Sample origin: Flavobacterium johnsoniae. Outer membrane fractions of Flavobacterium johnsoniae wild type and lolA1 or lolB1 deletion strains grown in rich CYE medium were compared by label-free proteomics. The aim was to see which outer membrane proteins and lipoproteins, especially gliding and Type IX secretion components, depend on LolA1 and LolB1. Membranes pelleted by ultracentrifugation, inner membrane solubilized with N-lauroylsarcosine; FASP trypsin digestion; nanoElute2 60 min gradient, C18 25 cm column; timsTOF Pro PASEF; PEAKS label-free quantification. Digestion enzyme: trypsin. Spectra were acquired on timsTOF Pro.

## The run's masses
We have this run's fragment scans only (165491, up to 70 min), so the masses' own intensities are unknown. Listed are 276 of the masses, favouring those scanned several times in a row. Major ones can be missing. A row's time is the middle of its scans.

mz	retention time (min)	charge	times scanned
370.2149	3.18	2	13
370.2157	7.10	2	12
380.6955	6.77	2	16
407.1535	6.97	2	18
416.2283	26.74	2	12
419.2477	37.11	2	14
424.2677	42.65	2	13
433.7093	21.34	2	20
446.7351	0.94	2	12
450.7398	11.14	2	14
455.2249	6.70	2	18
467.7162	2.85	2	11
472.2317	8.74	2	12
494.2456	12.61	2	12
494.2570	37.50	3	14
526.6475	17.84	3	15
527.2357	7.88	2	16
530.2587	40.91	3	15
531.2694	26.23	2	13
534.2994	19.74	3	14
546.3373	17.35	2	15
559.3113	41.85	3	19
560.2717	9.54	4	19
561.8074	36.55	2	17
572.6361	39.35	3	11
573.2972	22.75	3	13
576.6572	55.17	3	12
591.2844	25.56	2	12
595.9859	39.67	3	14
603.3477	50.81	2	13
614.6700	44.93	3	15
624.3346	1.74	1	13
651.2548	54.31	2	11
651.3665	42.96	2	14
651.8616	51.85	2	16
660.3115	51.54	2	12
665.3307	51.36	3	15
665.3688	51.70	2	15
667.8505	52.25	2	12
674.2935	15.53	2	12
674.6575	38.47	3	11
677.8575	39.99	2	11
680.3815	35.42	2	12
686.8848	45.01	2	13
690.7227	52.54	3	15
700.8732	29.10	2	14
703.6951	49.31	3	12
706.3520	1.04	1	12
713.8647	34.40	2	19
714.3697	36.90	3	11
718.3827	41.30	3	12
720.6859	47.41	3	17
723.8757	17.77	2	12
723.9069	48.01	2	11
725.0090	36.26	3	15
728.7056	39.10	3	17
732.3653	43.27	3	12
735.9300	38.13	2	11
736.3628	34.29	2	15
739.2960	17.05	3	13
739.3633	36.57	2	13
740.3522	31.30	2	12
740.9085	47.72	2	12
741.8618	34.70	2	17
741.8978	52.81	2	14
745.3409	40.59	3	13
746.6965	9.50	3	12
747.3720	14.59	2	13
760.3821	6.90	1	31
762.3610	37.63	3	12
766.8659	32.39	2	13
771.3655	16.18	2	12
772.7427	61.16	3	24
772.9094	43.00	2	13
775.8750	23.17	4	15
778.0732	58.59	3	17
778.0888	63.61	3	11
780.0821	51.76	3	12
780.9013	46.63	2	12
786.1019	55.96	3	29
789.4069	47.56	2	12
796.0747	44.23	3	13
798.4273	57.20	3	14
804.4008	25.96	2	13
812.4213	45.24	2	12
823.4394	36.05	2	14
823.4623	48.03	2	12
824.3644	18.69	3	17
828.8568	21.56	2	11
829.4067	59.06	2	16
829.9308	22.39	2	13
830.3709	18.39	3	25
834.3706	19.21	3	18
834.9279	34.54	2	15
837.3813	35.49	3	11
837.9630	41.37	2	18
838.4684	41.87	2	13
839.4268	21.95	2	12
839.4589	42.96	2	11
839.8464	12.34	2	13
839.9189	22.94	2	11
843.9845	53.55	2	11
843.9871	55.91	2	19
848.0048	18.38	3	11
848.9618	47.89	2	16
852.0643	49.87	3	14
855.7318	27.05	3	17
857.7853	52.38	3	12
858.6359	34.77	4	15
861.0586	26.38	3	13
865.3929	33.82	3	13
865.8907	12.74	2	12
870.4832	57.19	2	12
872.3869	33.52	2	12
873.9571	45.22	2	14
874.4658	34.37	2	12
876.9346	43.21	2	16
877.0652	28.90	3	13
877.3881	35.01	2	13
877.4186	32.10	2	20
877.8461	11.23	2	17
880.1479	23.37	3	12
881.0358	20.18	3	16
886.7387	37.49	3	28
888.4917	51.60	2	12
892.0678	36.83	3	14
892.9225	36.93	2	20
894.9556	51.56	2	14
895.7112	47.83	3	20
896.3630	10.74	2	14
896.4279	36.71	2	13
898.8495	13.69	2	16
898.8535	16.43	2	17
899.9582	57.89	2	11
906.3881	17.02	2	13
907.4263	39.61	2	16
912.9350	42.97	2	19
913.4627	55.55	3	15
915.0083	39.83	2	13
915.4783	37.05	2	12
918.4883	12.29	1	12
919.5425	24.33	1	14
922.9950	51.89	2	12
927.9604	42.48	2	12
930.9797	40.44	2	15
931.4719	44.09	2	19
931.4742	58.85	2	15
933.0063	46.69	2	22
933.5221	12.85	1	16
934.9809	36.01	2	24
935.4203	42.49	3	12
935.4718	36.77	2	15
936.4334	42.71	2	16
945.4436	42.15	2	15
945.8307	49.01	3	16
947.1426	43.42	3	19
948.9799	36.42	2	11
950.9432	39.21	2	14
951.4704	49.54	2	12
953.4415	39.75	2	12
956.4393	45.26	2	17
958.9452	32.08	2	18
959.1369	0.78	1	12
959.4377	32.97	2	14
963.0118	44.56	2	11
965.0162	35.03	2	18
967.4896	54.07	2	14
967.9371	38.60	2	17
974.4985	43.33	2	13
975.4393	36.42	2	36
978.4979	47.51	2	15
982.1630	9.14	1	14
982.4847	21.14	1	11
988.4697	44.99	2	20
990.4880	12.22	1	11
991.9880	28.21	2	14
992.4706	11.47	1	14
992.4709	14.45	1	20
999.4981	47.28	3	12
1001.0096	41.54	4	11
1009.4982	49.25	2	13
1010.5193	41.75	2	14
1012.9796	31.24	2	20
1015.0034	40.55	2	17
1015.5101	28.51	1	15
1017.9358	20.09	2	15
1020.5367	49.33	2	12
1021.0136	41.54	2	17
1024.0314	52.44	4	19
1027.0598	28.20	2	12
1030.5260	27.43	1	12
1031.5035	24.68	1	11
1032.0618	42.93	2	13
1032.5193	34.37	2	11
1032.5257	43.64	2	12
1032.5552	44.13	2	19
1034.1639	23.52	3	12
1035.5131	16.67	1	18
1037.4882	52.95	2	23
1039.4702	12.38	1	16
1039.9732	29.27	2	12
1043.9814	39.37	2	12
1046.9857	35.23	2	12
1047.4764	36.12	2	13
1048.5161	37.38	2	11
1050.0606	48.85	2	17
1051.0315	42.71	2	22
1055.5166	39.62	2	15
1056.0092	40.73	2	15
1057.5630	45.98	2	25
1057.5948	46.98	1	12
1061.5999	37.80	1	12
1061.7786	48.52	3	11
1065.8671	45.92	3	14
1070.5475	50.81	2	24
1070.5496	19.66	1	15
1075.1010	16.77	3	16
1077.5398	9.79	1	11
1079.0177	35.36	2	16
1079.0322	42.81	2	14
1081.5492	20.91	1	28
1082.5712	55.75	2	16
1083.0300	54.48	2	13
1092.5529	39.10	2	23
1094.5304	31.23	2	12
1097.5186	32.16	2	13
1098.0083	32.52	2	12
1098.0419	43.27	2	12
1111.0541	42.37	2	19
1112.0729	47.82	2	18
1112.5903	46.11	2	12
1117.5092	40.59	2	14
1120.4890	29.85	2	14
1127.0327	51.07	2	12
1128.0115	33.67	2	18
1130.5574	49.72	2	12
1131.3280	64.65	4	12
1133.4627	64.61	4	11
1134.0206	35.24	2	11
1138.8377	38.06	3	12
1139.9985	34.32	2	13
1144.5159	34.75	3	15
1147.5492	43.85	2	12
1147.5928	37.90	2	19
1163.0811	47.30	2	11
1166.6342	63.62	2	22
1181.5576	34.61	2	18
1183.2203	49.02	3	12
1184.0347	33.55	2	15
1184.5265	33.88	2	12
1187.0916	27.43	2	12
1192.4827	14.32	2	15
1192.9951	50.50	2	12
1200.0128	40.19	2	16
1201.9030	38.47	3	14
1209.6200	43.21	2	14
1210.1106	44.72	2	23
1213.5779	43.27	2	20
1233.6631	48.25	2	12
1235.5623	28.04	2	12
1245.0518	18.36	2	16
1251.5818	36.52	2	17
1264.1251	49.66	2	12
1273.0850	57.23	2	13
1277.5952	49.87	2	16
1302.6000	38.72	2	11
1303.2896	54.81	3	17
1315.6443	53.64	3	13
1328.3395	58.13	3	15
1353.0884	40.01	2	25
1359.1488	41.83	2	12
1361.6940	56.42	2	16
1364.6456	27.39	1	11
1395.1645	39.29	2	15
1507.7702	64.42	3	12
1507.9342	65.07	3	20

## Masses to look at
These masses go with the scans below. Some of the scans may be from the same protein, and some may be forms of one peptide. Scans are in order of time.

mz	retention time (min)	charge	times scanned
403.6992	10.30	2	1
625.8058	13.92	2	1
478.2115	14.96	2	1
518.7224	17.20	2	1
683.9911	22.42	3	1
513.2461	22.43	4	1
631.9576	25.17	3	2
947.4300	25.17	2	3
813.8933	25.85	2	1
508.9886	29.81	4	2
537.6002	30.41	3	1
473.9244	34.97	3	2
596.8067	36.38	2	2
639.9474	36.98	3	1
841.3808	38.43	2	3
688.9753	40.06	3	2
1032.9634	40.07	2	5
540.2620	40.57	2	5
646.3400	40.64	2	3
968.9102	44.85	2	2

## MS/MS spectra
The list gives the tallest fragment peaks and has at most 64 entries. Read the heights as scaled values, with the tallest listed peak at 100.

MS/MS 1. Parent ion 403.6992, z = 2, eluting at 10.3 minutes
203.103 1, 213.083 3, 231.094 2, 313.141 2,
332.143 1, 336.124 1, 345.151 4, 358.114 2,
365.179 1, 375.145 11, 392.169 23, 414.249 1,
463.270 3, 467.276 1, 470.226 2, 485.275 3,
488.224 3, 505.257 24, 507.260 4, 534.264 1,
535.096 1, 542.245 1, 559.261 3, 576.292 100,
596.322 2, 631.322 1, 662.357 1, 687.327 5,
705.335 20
Hits:
1. TEALC[Carbamidomethyl]GR (0.90)
Explained peaks: {"576.292": "y(5)", "505.257": "y(4)", "392.169": "y(3)", "705.335": "y(6)", "375.145": "y(3)-NH3", "687.327": "y(6)-H2O", "488.224": "y(4)-NH3", "213.083": "b(2)-H2O", "559.261": "y(5)-NH3", "231.094": "b(2)", "203.103": "a(2)"}

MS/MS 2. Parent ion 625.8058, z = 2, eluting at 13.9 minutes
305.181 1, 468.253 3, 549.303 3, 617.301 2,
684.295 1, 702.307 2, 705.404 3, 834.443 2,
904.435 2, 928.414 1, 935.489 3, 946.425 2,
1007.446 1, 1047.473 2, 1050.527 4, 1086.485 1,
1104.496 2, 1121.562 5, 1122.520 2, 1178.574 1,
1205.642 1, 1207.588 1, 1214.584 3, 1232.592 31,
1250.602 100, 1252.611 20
Hits:
1. EADTERPFTGK (0.99)
Explained peaks: {"1250.602": "precursor", "1121.562": "y(10)", "1050.527": "y(9)", "549.303": "y(5)", "705.404": "y(6)", "468.253": "y(8)++", "935.489": "y(8)", "834.443": "y(7)", "1047.473": "b(9)", "617.301": "precursor-NH3++", "1104.496": "b(10)", "946.425": "b(8)", "702.307": "b(6)", "684.295": "b(6)-H2O", "928.414": "b(8)-H2O", "305.181": "y(3)", "1086.485": "b(10)-H2O"}

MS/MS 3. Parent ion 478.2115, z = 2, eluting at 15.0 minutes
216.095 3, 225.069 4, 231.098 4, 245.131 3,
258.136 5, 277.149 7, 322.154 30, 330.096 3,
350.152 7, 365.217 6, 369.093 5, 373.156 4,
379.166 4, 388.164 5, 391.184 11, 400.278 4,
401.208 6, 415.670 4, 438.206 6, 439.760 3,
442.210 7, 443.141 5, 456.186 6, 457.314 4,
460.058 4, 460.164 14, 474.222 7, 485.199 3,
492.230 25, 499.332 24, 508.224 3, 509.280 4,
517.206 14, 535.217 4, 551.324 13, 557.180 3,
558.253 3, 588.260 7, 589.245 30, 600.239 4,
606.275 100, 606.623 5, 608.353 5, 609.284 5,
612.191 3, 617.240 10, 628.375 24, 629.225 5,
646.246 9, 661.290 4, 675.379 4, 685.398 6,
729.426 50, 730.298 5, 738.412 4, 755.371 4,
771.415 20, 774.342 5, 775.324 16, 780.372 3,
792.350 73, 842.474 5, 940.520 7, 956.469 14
Hits:
1. YWNTDEK (0.98)
Explained peaks: {"606.275": "y(5)", "792.350": "y(6)", "589.245": "y(5)-NH3", "322.154": "a(2)", "492.230": "y(4)", "775.324": "y(6)-NH3", "517.206": "internal WNTD", "391.184": "y(3)", "350.152": "b(2)", "588.260": "y(5)-H2O", "474.222": "y(4)-H2O", "774.342": "y(6)-H2O", "388.164": "y(6)-NH3++"}

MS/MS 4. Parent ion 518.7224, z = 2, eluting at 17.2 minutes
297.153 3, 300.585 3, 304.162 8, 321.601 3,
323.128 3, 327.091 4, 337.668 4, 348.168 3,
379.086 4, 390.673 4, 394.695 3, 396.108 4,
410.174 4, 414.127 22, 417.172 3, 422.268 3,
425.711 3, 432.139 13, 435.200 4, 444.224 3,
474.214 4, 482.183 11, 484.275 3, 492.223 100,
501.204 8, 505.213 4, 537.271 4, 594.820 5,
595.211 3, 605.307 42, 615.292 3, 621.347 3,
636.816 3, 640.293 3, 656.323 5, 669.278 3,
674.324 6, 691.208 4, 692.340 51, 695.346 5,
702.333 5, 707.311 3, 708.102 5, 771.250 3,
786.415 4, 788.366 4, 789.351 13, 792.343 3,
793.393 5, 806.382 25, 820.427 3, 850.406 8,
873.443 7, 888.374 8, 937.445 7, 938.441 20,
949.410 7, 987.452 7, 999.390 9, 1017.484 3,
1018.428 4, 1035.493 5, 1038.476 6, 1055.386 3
Hits:
1. DDNSLGMER (0.99)
Explained peaks: {"492.223": "y(4)", "692.340": "y(6)", "605.307": "y(5)", "806.382": "y(7)", "414.127": "b(4)-H2O", "432.139": "b(4)", "789.351": "y(7)-NH3", "304.162": "y(2)", "674.324": "y(6)-H2O", "327.091": "b(3)-H2O", "474.214": "y(4)-H2O", "435.200": "y(3)", "788.366": "y(7)-H2O", "337.668": "y(6)-H2O++"}

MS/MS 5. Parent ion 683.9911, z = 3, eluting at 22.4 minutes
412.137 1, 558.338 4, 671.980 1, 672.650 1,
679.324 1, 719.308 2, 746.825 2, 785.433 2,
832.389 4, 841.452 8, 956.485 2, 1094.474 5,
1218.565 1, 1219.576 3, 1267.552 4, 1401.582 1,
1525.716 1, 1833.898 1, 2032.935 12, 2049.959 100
Hits:
1. C[Carbamidomethyl]GGHLGHIFDDGPEPTGKR (0.90)
Explained peaks: {"2049.959": "precursor", "841.452": "y(8)", "1094.474": "b(10)", "558.338": "y(5)", "832.389": "b(8)", "956.485": "y(9)", "746.825": "b(14)++", "719.308": "b(7)", "412.137": "b(4)", "1525.716": "y(14)", "1218.565": "y(11)"}

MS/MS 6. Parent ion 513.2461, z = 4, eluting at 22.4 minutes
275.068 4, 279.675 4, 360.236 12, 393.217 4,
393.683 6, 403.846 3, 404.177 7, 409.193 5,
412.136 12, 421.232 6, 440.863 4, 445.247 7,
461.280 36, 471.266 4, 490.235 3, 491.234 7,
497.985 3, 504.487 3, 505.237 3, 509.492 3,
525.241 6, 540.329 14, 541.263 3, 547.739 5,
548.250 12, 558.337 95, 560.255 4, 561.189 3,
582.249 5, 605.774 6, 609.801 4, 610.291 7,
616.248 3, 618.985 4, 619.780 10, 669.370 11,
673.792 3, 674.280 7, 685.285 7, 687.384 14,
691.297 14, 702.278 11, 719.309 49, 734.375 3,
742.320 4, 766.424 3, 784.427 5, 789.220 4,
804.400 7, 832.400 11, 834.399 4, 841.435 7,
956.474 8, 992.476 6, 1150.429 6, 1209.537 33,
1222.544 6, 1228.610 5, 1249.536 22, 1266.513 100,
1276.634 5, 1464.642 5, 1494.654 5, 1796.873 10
The same neutral mass as scan 5, at another charge and at about the same time. Recurring here: scan 5's b(4), b(7), b(8), y(5) and y(9).
Hits:
1. C[Carbamidomethyl]GGHLGHIFDDGPEPTGKR (0.99)
Explained peaks: {"1266.513": "b(12)", "558.337": "y(5)", "719.309": "b(7)", "461.280": "y(4)", "540.329": "y(5)-H2O", "687.384": "y(6)", "360.236": "y(3)", "412.136": "b(4)", "832.400": "b(8)", "669.370": "y(6)-H2O", "956.474": "y(9)", "804.400": "a(8)", "421.232": "y(8)++", "784.427": "y(7)", "582.249": "b(6)", "547.739": "b(10)++", "279.675": "y(5)++", "609.801": "y(11)++", "766.424": "y(7)-H2O", "490.235": "b(9)++", "403.846": "b(11)+++"}

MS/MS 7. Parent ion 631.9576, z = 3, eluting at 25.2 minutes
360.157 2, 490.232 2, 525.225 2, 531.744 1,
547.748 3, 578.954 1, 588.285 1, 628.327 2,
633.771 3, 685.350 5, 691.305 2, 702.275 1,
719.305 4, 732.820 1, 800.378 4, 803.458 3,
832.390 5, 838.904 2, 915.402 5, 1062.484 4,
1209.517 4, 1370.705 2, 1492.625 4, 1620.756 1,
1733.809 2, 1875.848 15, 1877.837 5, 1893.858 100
Relative to scan 5, the neutral mass is about 156.10 Da lighter. Shared peaks include that scan's b(7) and b(8). Moved by the same mass: scan 5's y(8) to 685.350 (y(7) here), y(9) to 800.378 (y(8) here), y(11) to 1062.484 (y(10) here).
Hits:
1. C[Carbamidomethyl]GGHLGHIFDDGPEPTGK (0.99)
Explained peaks: {"1893.858": "precursor", "915.402": "y(9)", "832.390": "b(8)", "685.350": "y(7)", "719.305": "b(7)", "1209.517": "b(11)", "1062.484": "y(10)", "1492.625": "b(14)", "800.378": "y(8)", "633.771": "b(12)++", "547.748": "b(10)++", "490.232": "b(9)++", "838.904": "y(16)++", "1733.809": "y(17)", "360.157": "b(7)++", "628.327": "y(6)", "525.225": "b(5)", "531.744": "y(10)++", "588.285": "y(11)++"}

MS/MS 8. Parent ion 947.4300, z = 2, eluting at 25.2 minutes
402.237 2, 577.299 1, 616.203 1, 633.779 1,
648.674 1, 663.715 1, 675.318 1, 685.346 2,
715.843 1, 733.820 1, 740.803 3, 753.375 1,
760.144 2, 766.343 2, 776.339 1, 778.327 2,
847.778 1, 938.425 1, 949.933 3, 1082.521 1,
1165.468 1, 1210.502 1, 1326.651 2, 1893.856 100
Hits:
1. C[Carbamidomethyl]GGHLGHIFDDGPEPTGK (0.60)
Explained peaks: {"1893.856": "precursor", "402.237": "y(4)", "685.346": "y(7)", "938.425": "precursor-H2O++", "633.779": "b(12)++"}

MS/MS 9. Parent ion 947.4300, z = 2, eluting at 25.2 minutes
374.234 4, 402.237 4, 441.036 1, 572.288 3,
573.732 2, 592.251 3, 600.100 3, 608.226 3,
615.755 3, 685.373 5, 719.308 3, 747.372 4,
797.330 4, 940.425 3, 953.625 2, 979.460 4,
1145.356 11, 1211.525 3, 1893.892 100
Hits:
1. C[Carbamidomethyl]GGHLGHIFDDGPEPTGK (0.60)
Explained peaks: {"979.460": "b(9)", "402.237": "y(4)", "719.308": "b(7)"}

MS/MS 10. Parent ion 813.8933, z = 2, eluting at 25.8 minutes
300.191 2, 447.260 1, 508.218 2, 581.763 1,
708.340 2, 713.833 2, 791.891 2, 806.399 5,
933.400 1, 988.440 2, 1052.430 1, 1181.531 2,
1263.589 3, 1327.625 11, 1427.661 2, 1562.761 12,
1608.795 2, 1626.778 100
Hits:
1. SIVFKDDNSLGM[Oxidation]ER (0.90)
Explained peaks: {"1626.778": "precursor", "1263.589": "y(11)-CH4SO", "300.191": "b(3)", "508.218": "y(4)", "713.833": "y(12)++", "708.340": "y(6)", "1052.430": "y(9)", "581.763": "y(10)-H2O++", "447.260": "b(4)"}

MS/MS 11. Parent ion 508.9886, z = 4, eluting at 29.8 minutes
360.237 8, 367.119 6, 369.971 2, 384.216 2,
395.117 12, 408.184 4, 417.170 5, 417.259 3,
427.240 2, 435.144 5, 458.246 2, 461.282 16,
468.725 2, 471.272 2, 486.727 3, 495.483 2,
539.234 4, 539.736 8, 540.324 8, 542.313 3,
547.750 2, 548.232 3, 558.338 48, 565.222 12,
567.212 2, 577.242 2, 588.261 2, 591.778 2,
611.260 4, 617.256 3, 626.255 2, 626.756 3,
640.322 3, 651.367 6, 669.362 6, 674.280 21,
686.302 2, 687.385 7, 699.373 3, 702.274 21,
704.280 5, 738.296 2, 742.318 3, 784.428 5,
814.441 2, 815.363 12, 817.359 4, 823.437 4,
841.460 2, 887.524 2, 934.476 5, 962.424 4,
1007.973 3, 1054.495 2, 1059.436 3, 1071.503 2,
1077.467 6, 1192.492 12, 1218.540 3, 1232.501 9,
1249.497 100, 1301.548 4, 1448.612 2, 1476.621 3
Relative to scan 5, the neutral mass is about 17.03 Da lighter. The peaks in common include scan 5's y(5) and y(8). Shifted by that mass, divided by the ion's charge: that scan's b(4) to 395.117, b(7) to 702.274, b(8) to 815.363, b(10) to 1077.467, b(14)++ to 738.296.
Hits:
1. C[Pyro-carbamidomethyl]GGHLGHIFDDGPEPTGKR (0.70)
Explained peaks: {"1249.497": "b(12)", "558.338": "y(5)", "674.280": "a(7)", "702.274": "b(7)", "461.282": "y(4)", "395.117": "b(4)", "815.363": "b(8)", "565.222": "b(6)", "1192.492": "b(11)", "360.237": "y(3)", "540.324": "y(5)-H2O", "687.385": "y(6)", "367.119": "a(4)", "1077.467": "b(10)", "669.362": "y(6)-H2O", "417.170": "b(12)+++", "784.428": "y(7)", "962.424": "b(9)", "823.437": "y(8)-H2O", "408.184": "b(8)++", "539.234": "b(10)++", "1059.436": "b(10)-H2O", "841.460": "y(8)", "1071.503": "y(10)", "738.296": "b(14)++", "1054.495": "y(10)-NH3"}

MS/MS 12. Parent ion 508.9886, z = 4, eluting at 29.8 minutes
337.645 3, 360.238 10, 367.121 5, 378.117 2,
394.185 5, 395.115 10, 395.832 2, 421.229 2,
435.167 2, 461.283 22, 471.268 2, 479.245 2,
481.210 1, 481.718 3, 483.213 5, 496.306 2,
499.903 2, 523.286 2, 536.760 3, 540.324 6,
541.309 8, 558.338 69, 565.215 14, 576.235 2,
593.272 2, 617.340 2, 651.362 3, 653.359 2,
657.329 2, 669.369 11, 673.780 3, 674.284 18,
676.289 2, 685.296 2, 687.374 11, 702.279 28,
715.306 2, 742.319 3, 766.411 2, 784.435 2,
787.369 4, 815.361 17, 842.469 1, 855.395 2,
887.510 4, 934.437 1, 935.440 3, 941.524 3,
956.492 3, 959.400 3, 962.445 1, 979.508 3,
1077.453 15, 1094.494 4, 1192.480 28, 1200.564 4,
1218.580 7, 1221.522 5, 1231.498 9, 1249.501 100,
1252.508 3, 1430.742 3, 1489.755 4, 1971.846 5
Compared with scan 5, this peptide measures about 17.03 Da lighter. Shared peaks include scan 5's y(5), y(9) and y(11). Moved by the same mass: scan 5's b(4) to 395.115, b(7) to 702.279, b(8) to 815.361, b(10) to 1077.453.
Hits:
1. C[Pyro-carbamidomethyl]GGHLGHIFDDGPEPTGKR (0.70)
Explained peaks: {"1249.501": "b(12)", "558.338": "y(5)", "1192.480": "b(11)", "702.279": "b(7)", "461.283": "y(4)", "674.284": "a(7)", "815.361": "b(8)", "1077.453": "b(10)", "565.215": "b(6)", "669.369": "y(6)-H2O", "687.374": "y(6)", "360.238": "y(3)", "395.115": "b(4)", "1231.498": "b(12)-H2O", "541.309": "y(5)-NH3", "1218.580": "y(11)", "540.324": "y(5)-H2O", "367.121": "a(4)", "1200.564": "y(11)-H2O", "787.369": "a(8)", "481.718": "b(9)++", "956.492": "y(9)", "673.780": "b(13)++", "766.411": "y(7)-H2O", "784.435": "y(7)", "421.229": "y(8)++", "657.329": "y(12)-H2O++", "962.445": "b(9)", "934.437": "a(9)"}

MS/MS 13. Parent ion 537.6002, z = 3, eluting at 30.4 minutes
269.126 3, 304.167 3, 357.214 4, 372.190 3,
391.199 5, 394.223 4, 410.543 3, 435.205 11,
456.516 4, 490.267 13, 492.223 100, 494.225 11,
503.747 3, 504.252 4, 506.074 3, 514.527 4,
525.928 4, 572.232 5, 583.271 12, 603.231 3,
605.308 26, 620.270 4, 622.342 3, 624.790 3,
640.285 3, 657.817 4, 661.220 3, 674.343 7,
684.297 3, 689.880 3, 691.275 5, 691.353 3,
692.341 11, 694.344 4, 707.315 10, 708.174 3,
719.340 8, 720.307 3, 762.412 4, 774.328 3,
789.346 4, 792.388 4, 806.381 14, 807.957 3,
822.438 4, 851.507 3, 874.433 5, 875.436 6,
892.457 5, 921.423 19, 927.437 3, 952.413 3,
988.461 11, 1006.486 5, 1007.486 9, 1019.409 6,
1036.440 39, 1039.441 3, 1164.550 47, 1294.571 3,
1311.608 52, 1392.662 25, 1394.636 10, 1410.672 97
Relative to scan 10, the neutral mass is about 15.99 Da lighter. Shifted by that mass: scan 10's y(4) to 492.223, y(6) to 692.341, y(9) to 1036.440.
Hits:
1. SIVFKDDNSLGMER (0.99)
Explained peaks: {"492.223": "y(4)", "1410.672": "y(12)", "1311.608": "y(11)", "1164.550": "y(10)", "1036.440": "y(9)", "605.308": "y(5)", "1392.662": "y(12)-H2O", "921.423": "y(8)", "806.381": "y(7)", "490.267": "internal VFKD", "692.341": "y(6)", "988.461": "b(9)-H2O", "435.205": "y(3)", "1019.409": "y(9)-NH3", "391.199": "internal FKD", "1006.486": "b(9)", "789.346": "y(7)-NH3", "372.190": "internal NSLG", "503.747": "b(9)++", "304.167": "y(2)", "1294.571": "y(11)-NH3"}

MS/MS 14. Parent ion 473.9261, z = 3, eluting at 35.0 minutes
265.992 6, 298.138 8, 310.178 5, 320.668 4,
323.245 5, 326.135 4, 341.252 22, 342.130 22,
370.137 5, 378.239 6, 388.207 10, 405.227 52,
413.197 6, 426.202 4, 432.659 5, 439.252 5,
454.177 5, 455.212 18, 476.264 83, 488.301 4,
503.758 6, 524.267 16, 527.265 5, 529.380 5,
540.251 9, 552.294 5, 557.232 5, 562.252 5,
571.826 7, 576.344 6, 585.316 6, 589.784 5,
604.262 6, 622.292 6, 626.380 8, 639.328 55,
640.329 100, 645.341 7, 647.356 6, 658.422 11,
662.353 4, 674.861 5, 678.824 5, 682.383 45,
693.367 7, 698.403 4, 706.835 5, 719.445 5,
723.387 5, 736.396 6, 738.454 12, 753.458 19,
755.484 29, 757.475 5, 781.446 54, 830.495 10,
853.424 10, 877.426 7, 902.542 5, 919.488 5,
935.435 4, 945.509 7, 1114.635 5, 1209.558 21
Hits:
1. KVLPEDVYAVMR (0.99)
Explained peaks: {"476.264": "y(4)", "639.328": "y(5)", "781.446": "b(7)", "405.227": "y(3)", "682.383": "b(6)", "342.130": "internal PED", "341.252": "b(3)", "455.212": "internal LPED", "388.207": "y(3)-NH3", "853.424": "y(7)", "604.262": "internal PEDVY", "439.252": "internal VLPE", "323.245": "b(3)-H2O"}

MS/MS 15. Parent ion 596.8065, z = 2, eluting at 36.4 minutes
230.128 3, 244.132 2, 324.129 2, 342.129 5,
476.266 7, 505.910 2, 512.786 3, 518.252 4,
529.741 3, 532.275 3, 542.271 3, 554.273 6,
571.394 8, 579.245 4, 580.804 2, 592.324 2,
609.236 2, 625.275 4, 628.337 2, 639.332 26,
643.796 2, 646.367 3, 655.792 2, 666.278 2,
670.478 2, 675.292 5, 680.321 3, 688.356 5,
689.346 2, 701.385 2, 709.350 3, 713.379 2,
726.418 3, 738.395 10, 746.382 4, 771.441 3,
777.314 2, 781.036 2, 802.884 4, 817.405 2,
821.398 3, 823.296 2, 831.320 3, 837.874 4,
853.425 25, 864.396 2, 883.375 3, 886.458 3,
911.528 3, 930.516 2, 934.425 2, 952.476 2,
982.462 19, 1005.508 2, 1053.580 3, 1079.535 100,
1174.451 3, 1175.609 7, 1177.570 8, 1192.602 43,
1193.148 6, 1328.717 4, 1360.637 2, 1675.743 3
Relative to scan 14, the neutral mass is about 227.16 Da lighter. Shared peaks include scan 14's y(4), y(5) and y(7).
Hits:
1. LPEDVYAVMR (0.99)
Explained peaks: {"1079.535": "y(9)", "1192.602": "precursor", "639.332": "y(5)", "853.425": "y(7)", "982.462": "y(8)", "738.395": "y(6)", "476.266": "y(4)", "554.273": "b(5)", "342.129": "internal PED"}

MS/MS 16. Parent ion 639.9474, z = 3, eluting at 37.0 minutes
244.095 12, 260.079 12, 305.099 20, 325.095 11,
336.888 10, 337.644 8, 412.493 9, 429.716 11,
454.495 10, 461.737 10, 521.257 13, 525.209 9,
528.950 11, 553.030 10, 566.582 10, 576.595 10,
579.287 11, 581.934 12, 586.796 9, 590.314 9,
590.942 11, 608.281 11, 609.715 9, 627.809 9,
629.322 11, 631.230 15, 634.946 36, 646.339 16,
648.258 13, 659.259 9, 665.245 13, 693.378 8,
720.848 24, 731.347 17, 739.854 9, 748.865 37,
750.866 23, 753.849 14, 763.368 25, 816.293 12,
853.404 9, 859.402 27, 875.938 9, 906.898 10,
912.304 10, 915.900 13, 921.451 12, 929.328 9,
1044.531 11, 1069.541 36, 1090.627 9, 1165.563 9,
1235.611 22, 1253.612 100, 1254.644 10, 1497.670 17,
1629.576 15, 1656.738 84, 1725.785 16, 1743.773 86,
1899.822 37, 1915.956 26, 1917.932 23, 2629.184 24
Hits:
1. SSSC[Carbamidomethyl]GWPSFFEQENKK (0.99)
Explained peaks: {"1253.612": "y(10)", "1743.773": "y(14)", "1656.738": "y(13)", "748.865": "y(12)++", "1069.541": "y(8)", "1235.611": "y(10)-H2O", "1725.785": "y(14)-H2O", "646.339": "y(5)", "665.245": "b(6)", "915.900": "y(15)++", "244.095": "b(3)-H2O", "629.322": "y(5)-NH3", "906.898": "y(15)-H2O++", "461.737": "y(7)++", "739.854": "y(12)-H2O++"}

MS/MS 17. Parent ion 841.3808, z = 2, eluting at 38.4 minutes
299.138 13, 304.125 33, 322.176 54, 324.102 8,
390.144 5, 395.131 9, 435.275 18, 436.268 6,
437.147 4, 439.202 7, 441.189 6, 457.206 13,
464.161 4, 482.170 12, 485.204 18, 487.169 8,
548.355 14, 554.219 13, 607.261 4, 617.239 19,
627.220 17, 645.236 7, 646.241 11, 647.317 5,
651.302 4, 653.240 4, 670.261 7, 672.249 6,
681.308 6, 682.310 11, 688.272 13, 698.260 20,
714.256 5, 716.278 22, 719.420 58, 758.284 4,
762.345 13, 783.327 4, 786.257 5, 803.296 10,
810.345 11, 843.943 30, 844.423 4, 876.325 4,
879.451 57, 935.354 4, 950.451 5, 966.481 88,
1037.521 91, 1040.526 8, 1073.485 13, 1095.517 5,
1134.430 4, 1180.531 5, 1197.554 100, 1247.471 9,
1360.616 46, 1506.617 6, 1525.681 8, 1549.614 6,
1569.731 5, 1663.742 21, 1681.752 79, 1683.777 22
Hits:
1. GTYYC[Carbamidomethyl]ASC[Carbamidomethyl]GNLLFR (0.99)
Explained peaks: {"1197.554": "y(10)", "1037.521": "y(9)", "966.481": "y(8)", "1681.752": "precursor", "719.420": "y(6)", "879.451": "y(7)", "1360.616": "y(11)", "304.125": "b(3)-H2O", "716.278": "b(6)", "698.260": "b(6)-H2O", "617.239": "a(5)", "435.275": "y(3)", "485.204": "b(4)", "627.220": "b(5)-H2O", "548.355": "y(4)", "762.345": "y(12)++", "688.272": "a(6)", "457.206": "a(4)", "482.170": "internal YC[Carbamidomethyl]AS", "803.296": "b(7)", "1247.471": "b(11)", "324.102": "internal YC[Carbamidomethyl]", "487.169": "internal YYC[Carbamidomethyl]", "645.236": "b(5)", "1180.531": "y(10)-NH3"}

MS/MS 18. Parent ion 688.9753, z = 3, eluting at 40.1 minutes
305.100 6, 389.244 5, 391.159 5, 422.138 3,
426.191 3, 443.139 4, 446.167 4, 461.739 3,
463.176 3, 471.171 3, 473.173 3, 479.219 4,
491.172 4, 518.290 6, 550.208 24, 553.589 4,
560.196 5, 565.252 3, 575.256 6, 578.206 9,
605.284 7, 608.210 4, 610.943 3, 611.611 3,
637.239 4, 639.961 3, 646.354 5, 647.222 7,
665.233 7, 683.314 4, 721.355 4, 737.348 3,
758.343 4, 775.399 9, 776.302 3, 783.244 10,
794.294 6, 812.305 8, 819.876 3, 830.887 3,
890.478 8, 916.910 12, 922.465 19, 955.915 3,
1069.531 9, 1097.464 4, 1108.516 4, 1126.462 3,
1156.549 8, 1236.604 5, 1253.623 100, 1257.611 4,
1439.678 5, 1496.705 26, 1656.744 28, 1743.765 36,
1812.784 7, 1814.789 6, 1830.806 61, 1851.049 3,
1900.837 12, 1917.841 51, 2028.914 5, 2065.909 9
Against scan 16, the neutral mass is about 147.08 Da heavier. Shared peaks include scan 16's y(5), y(7)++, y(8), y(10), y(13) and y(14).
Hits:
1. FSSSC[Carbamidomethyl]GWPSFFEQENKK (0.99)
Explained peaks: {"1253.623": "y(10)", "1830.806": "y(15)", "1917.841": "y(16)", "1743.765": "y(14)", "1656.744": "y(13)", "1496.705": "y(12)", "922.465": "y(7)", "1900.837": "y(16)-NH3", "775.399": "y(6)", "1069.531": "y(8)", "1156.549": "y(9)", "812.305": "b(7)", "1812.784": "y(15)-H2O", "518.290": "y(4)", "794.294": "b(7)-H2O", "389.244": "y(3)", "646.354": "y(5)", "1236.604": "y(10)-NH3", "391.159": "b(4)-H2O", "1439.678": "y(11)", "491.172": "internal SC[Carbamidomethyl]GW", "608.210": "b(6)-H2O", "819.876": "y(13)-H2O++", "461.739": "y(7)++", "610.943": "y(15)+++"}

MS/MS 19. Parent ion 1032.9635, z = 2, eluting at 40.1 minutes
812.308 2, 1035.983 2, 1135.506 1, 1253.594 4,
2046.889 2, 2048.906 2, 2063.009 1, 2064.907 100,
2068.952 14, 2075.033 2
Hits:
1. FSSSC[Carbamidomethyl]GWPSFFEQENKK (0.60)
Explained peaks: {"2064.907": "precursor", "1253.594": "y(10)", "812.308": "b(7)"}

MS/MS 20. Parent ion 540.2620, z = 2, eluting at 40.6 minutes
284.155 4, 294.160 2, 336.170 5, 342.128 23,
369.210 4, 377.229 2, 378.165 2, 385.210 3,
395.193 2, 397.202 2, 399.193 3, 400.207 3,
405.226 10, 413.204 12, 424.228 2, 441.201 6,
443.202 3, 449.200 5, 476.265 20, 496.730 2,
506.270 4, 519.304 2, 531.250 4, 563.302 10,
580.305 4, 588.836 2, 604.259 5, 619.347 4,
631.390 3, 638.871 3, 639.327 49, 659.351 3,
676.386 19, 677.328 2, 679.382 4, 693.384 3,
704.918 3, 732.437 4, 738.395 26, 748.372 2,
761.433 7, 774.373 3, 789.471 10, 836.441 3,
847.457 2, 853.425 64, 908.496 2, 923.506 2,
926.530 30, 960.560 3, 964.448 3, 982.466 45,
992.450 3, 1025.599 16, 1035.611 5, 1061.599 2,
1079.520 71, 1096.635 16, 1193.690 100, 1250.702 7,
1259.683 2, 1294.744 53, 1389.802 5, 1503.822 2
Compared with scan 15, the neutral mass is about 113.09 Da lighter. Shared peaks include scan 15's y(4), y(5), y(6), y(7) and y(8).
Hits:
1. PEDVYAVMR (0.99)
Explained peaks: {"1079.520": "precursor", "853.425": "y(7)", "639.327": "y(5)", "982.466": "y(8)", "738.395": "y(6)", "342.128": "b(3)", "476.265": "y(4)", "413.204": "a(4)", "405.226": "y(3)", "441.201": "b(4)", "449.200": "internal DVYA", "604.259": "b(5)", "531.250": "precursor-H2O++", "964.448": "y(8)-H2O", "774.373": "b(7)", "378.165": "internal DVY"}

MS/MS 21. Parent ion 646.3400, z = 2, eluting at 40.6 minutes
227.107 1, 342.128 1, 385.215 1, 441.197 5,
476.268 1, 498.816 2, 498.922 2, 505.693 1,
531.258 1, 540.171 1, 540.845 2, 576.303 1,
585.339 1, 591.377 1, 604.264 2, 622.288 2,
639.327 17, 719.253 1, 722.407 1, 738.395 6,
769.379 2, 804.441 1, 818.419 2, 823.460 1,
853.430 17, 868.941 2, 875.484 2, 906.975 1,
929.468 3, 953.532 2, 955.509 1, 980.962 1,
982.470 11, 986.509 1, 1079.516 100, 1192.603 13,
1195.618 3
Against scan 15, this peptide measures about 99.07 Da heavier. Shared peaks include scan 15's y(4), y(5), y(6), y(7), y(8) and y(9).
Hits:
1. VLPEDVYAVMR (0.99)
Explained peaks: {"1079.516": "y(9)", "853.430": "y(7)", "639.327": "y(5)", "1192.603": "y(10)", "982.470": "y(8)", "738.395": "y(6)", "441.197": "internal PEDV", "604.264": "internal PEDVY", "476.268": "y(4)", "342.128": "internal PED", "531.258": "y(9)-H2O++", "986.509": "b(9)"}

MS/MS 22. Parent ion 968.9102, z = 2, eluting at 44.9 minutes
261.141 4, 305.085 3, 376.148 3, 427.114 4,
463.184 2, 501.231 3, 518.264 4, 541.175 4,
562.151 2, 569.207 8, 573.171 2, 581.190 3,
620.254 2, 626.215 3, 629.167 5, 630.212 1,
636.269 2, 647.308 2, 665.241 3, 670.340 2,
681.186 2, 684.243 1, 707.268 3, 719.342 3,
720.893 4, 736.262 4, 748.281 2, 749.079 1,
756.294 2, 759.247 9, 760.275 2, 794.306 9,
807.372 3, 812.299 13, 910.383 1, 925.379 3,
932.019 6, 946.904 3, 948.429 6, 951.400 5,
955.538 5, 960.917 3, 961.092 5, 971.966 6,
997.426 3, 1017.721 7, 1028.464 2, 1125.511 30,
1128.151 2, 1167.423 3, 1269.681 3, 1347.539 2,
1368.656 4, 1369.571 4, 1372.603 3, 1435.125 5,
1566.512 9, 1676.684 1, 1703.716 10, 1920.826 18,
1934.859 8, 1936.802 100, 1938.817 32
Against scan 18, this peptide measures about 128.10 Da lighter. Shared peaks include scan 18's b(7). Shifted by that mass: that scan's y(5) to 518.264 (y(4) here), y(6) to 647.308 (y(5) here), y(9) to 1028.464 (y(8) here), y(10) to 1125.511 (y(9) here).
Hits:
1. FSSSC[Carbamidomethyl]GWPSFFEQENK (0.90)
Explained peaks: {"1125.511": "y(9)", "812.299": "b(7)", "794.306": "b(7)-H2O", "569.207": "b(5)", "518.264": "y(4)", "626.215": "b(6)", "501.231": "y(4)-NH3", "647.308": "y(5)", "1028.464": "y(8)", "1676.684": "b(14)"}

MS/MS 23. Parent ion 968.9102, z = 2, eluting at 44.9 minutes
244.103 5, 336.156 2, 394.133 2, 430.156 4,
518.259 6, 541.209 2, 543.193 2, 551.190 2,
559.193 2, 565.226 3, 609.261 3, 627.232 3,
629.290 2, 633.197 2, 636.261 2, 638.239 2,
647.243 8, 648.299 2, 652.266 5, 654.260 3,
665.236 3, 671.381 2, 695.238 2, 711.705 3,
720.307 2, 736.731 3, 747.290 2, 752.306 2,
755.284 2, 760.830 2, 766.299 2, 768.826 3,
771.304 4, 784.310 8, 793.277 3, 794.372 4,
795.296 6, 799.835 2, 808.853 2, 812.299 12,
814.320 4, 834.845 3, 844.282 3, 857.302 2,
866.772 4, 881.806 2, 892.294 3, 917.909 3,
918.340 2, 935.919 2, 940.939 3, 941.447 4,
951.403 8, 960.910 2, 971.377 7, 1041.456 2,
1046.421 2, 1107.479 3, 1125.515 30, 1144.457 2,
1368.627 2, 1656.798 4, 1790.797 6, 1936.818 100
The same precursor as scan 22 and at about the same time. The peaks in common include that scan's b(7), y(4) and y(9).
Hits:
1. FSSSC[Carbamidomethyl]GWPSFFEQENK (0.90)
Explained peaks: {"1936.818": "precursor", "1125.515": "y(9)", "812.299": "b(7)", "784.310": "a(7)", "518.259": "y(4)", "941.447": "y(7)", "794.372": "y(6)", "799.835": "y(13)-NH3++", "1368.627": "y(11)", "551.190": "b(5)-H2O", "629.290": "y(5)-H2O"}

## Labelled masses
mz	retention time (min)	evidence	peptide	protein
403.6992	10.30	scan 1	TEALC[Carbamidomethyl]GR	peptide-methionine (R)-S-oxide reductase (A5FNB1)
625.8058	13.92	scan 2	EADTERPFTGK	peptide-methionine (R)-S-oxide reductase (A5FNB1)
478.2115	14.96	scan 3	YWNTDEK	peptide-methionine (R)-S-oxide reductase (A5FNB1)
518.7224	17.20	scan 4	DDNSLGMER	peptide-methionine (R)-S-oxide reductase (A5FNB1)
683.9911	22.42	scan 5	C[Carbamidomethyl]GGHLGHIFDDGPEPTGKR	peptide-methionine (R)-S-oxide reductase (A5FNB1)
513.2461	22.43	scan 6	C[Carbamidomethyl]GGHLGHIFDDGPEPTGKR	peptide-methionine (R)-S-oxide reductase (A5FNB1)
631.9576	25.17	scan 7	C[Carbamidomethyl]GGHLGHIFDDGPEPTGK	peptide-methionine (R)-S-oxide reductase (A5FNB1)
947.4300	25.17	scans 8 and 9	C[Carbamidomethyl]GGHLGHIFDDGPEPTGK (uncertain)	peptide-methionine (R)-S-oxide reductase (A5FNB1), if the peptide is right
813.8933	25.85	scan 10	SIVFKDDNSLGM[Oxidation]ER	peptide-methionine (R)-S-oxide reductase (A5FNB1)
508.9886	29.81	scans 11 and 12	C[Pyro-carbamidomethyl]GGHLGHIFDDGPEPTGKR (uncertain)	peptide-methionine (R)-S-oxide reductase (A5FNB1), if the peptide is right
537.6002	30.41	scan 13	SIVFKDDNSLGMER	peptide-methionine (R)-S-oxide reductase (A5FNB1)
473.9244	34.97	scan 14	KVLPEDVYAVMR	peptide-methionine (R)-S-oxide reductase (A5FNB1)
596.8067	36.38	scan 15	LPEDVYAVMR	peptide-methionine (R)-S-oxide reductase (A5FNB1)
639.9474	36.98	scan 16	SSSC[Carbamidomethyl]GWPSFFEQENKK	peptide-methionine (R)-S-oxide reductase (A5FNB1)
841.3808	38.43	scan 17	GTYYC[Carbamidomethyl]ASC[Carbamidomethyl]GNLLFR	peptide-methionine (R)-S-oxide reductase (A5FNB1)
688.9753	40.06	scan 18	FSSSC[Carbamidomethyl]GWPSFFEQENKK	peptide-methionine (R)-S-oxide reductase (A5FNB1)
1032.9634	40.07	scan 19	FSSSC[Carbamidomethyl]GWPSFFEQENKK (uncertain)	peptide-methionine (R)-S-oxide reductase (A5FNB1), if the peptide is right
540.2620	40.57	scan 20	PEDVYAVMR	peptide-methionine (R)-S-oxide reductase (A5FNB1)
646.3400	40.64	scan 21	VLPEDVYAVMR	peptide-methionine (R)-S-oxide reductase (A5FNB1)
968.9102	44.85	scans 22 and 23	FSSSC[Carbamidomethyl]GWPSFFEQENK	peptide-methionine (R)-S-oxide reductase (A5FNB1)

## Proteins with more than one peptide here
- Scans 1, 2, 3, 4, 5, 6, 7, 10, 13, 14, 15, 16, 17, 18, 20, 21, 22 and 23: 15 peptides of peptide-methionine (R)-S-oxide reductase (Fjoh_0270, A5FNB1). These scans cover residues 65-108 and 113-169 of its 184 residues. Scans 8, 9, 11, 12 and 19 may belong here too.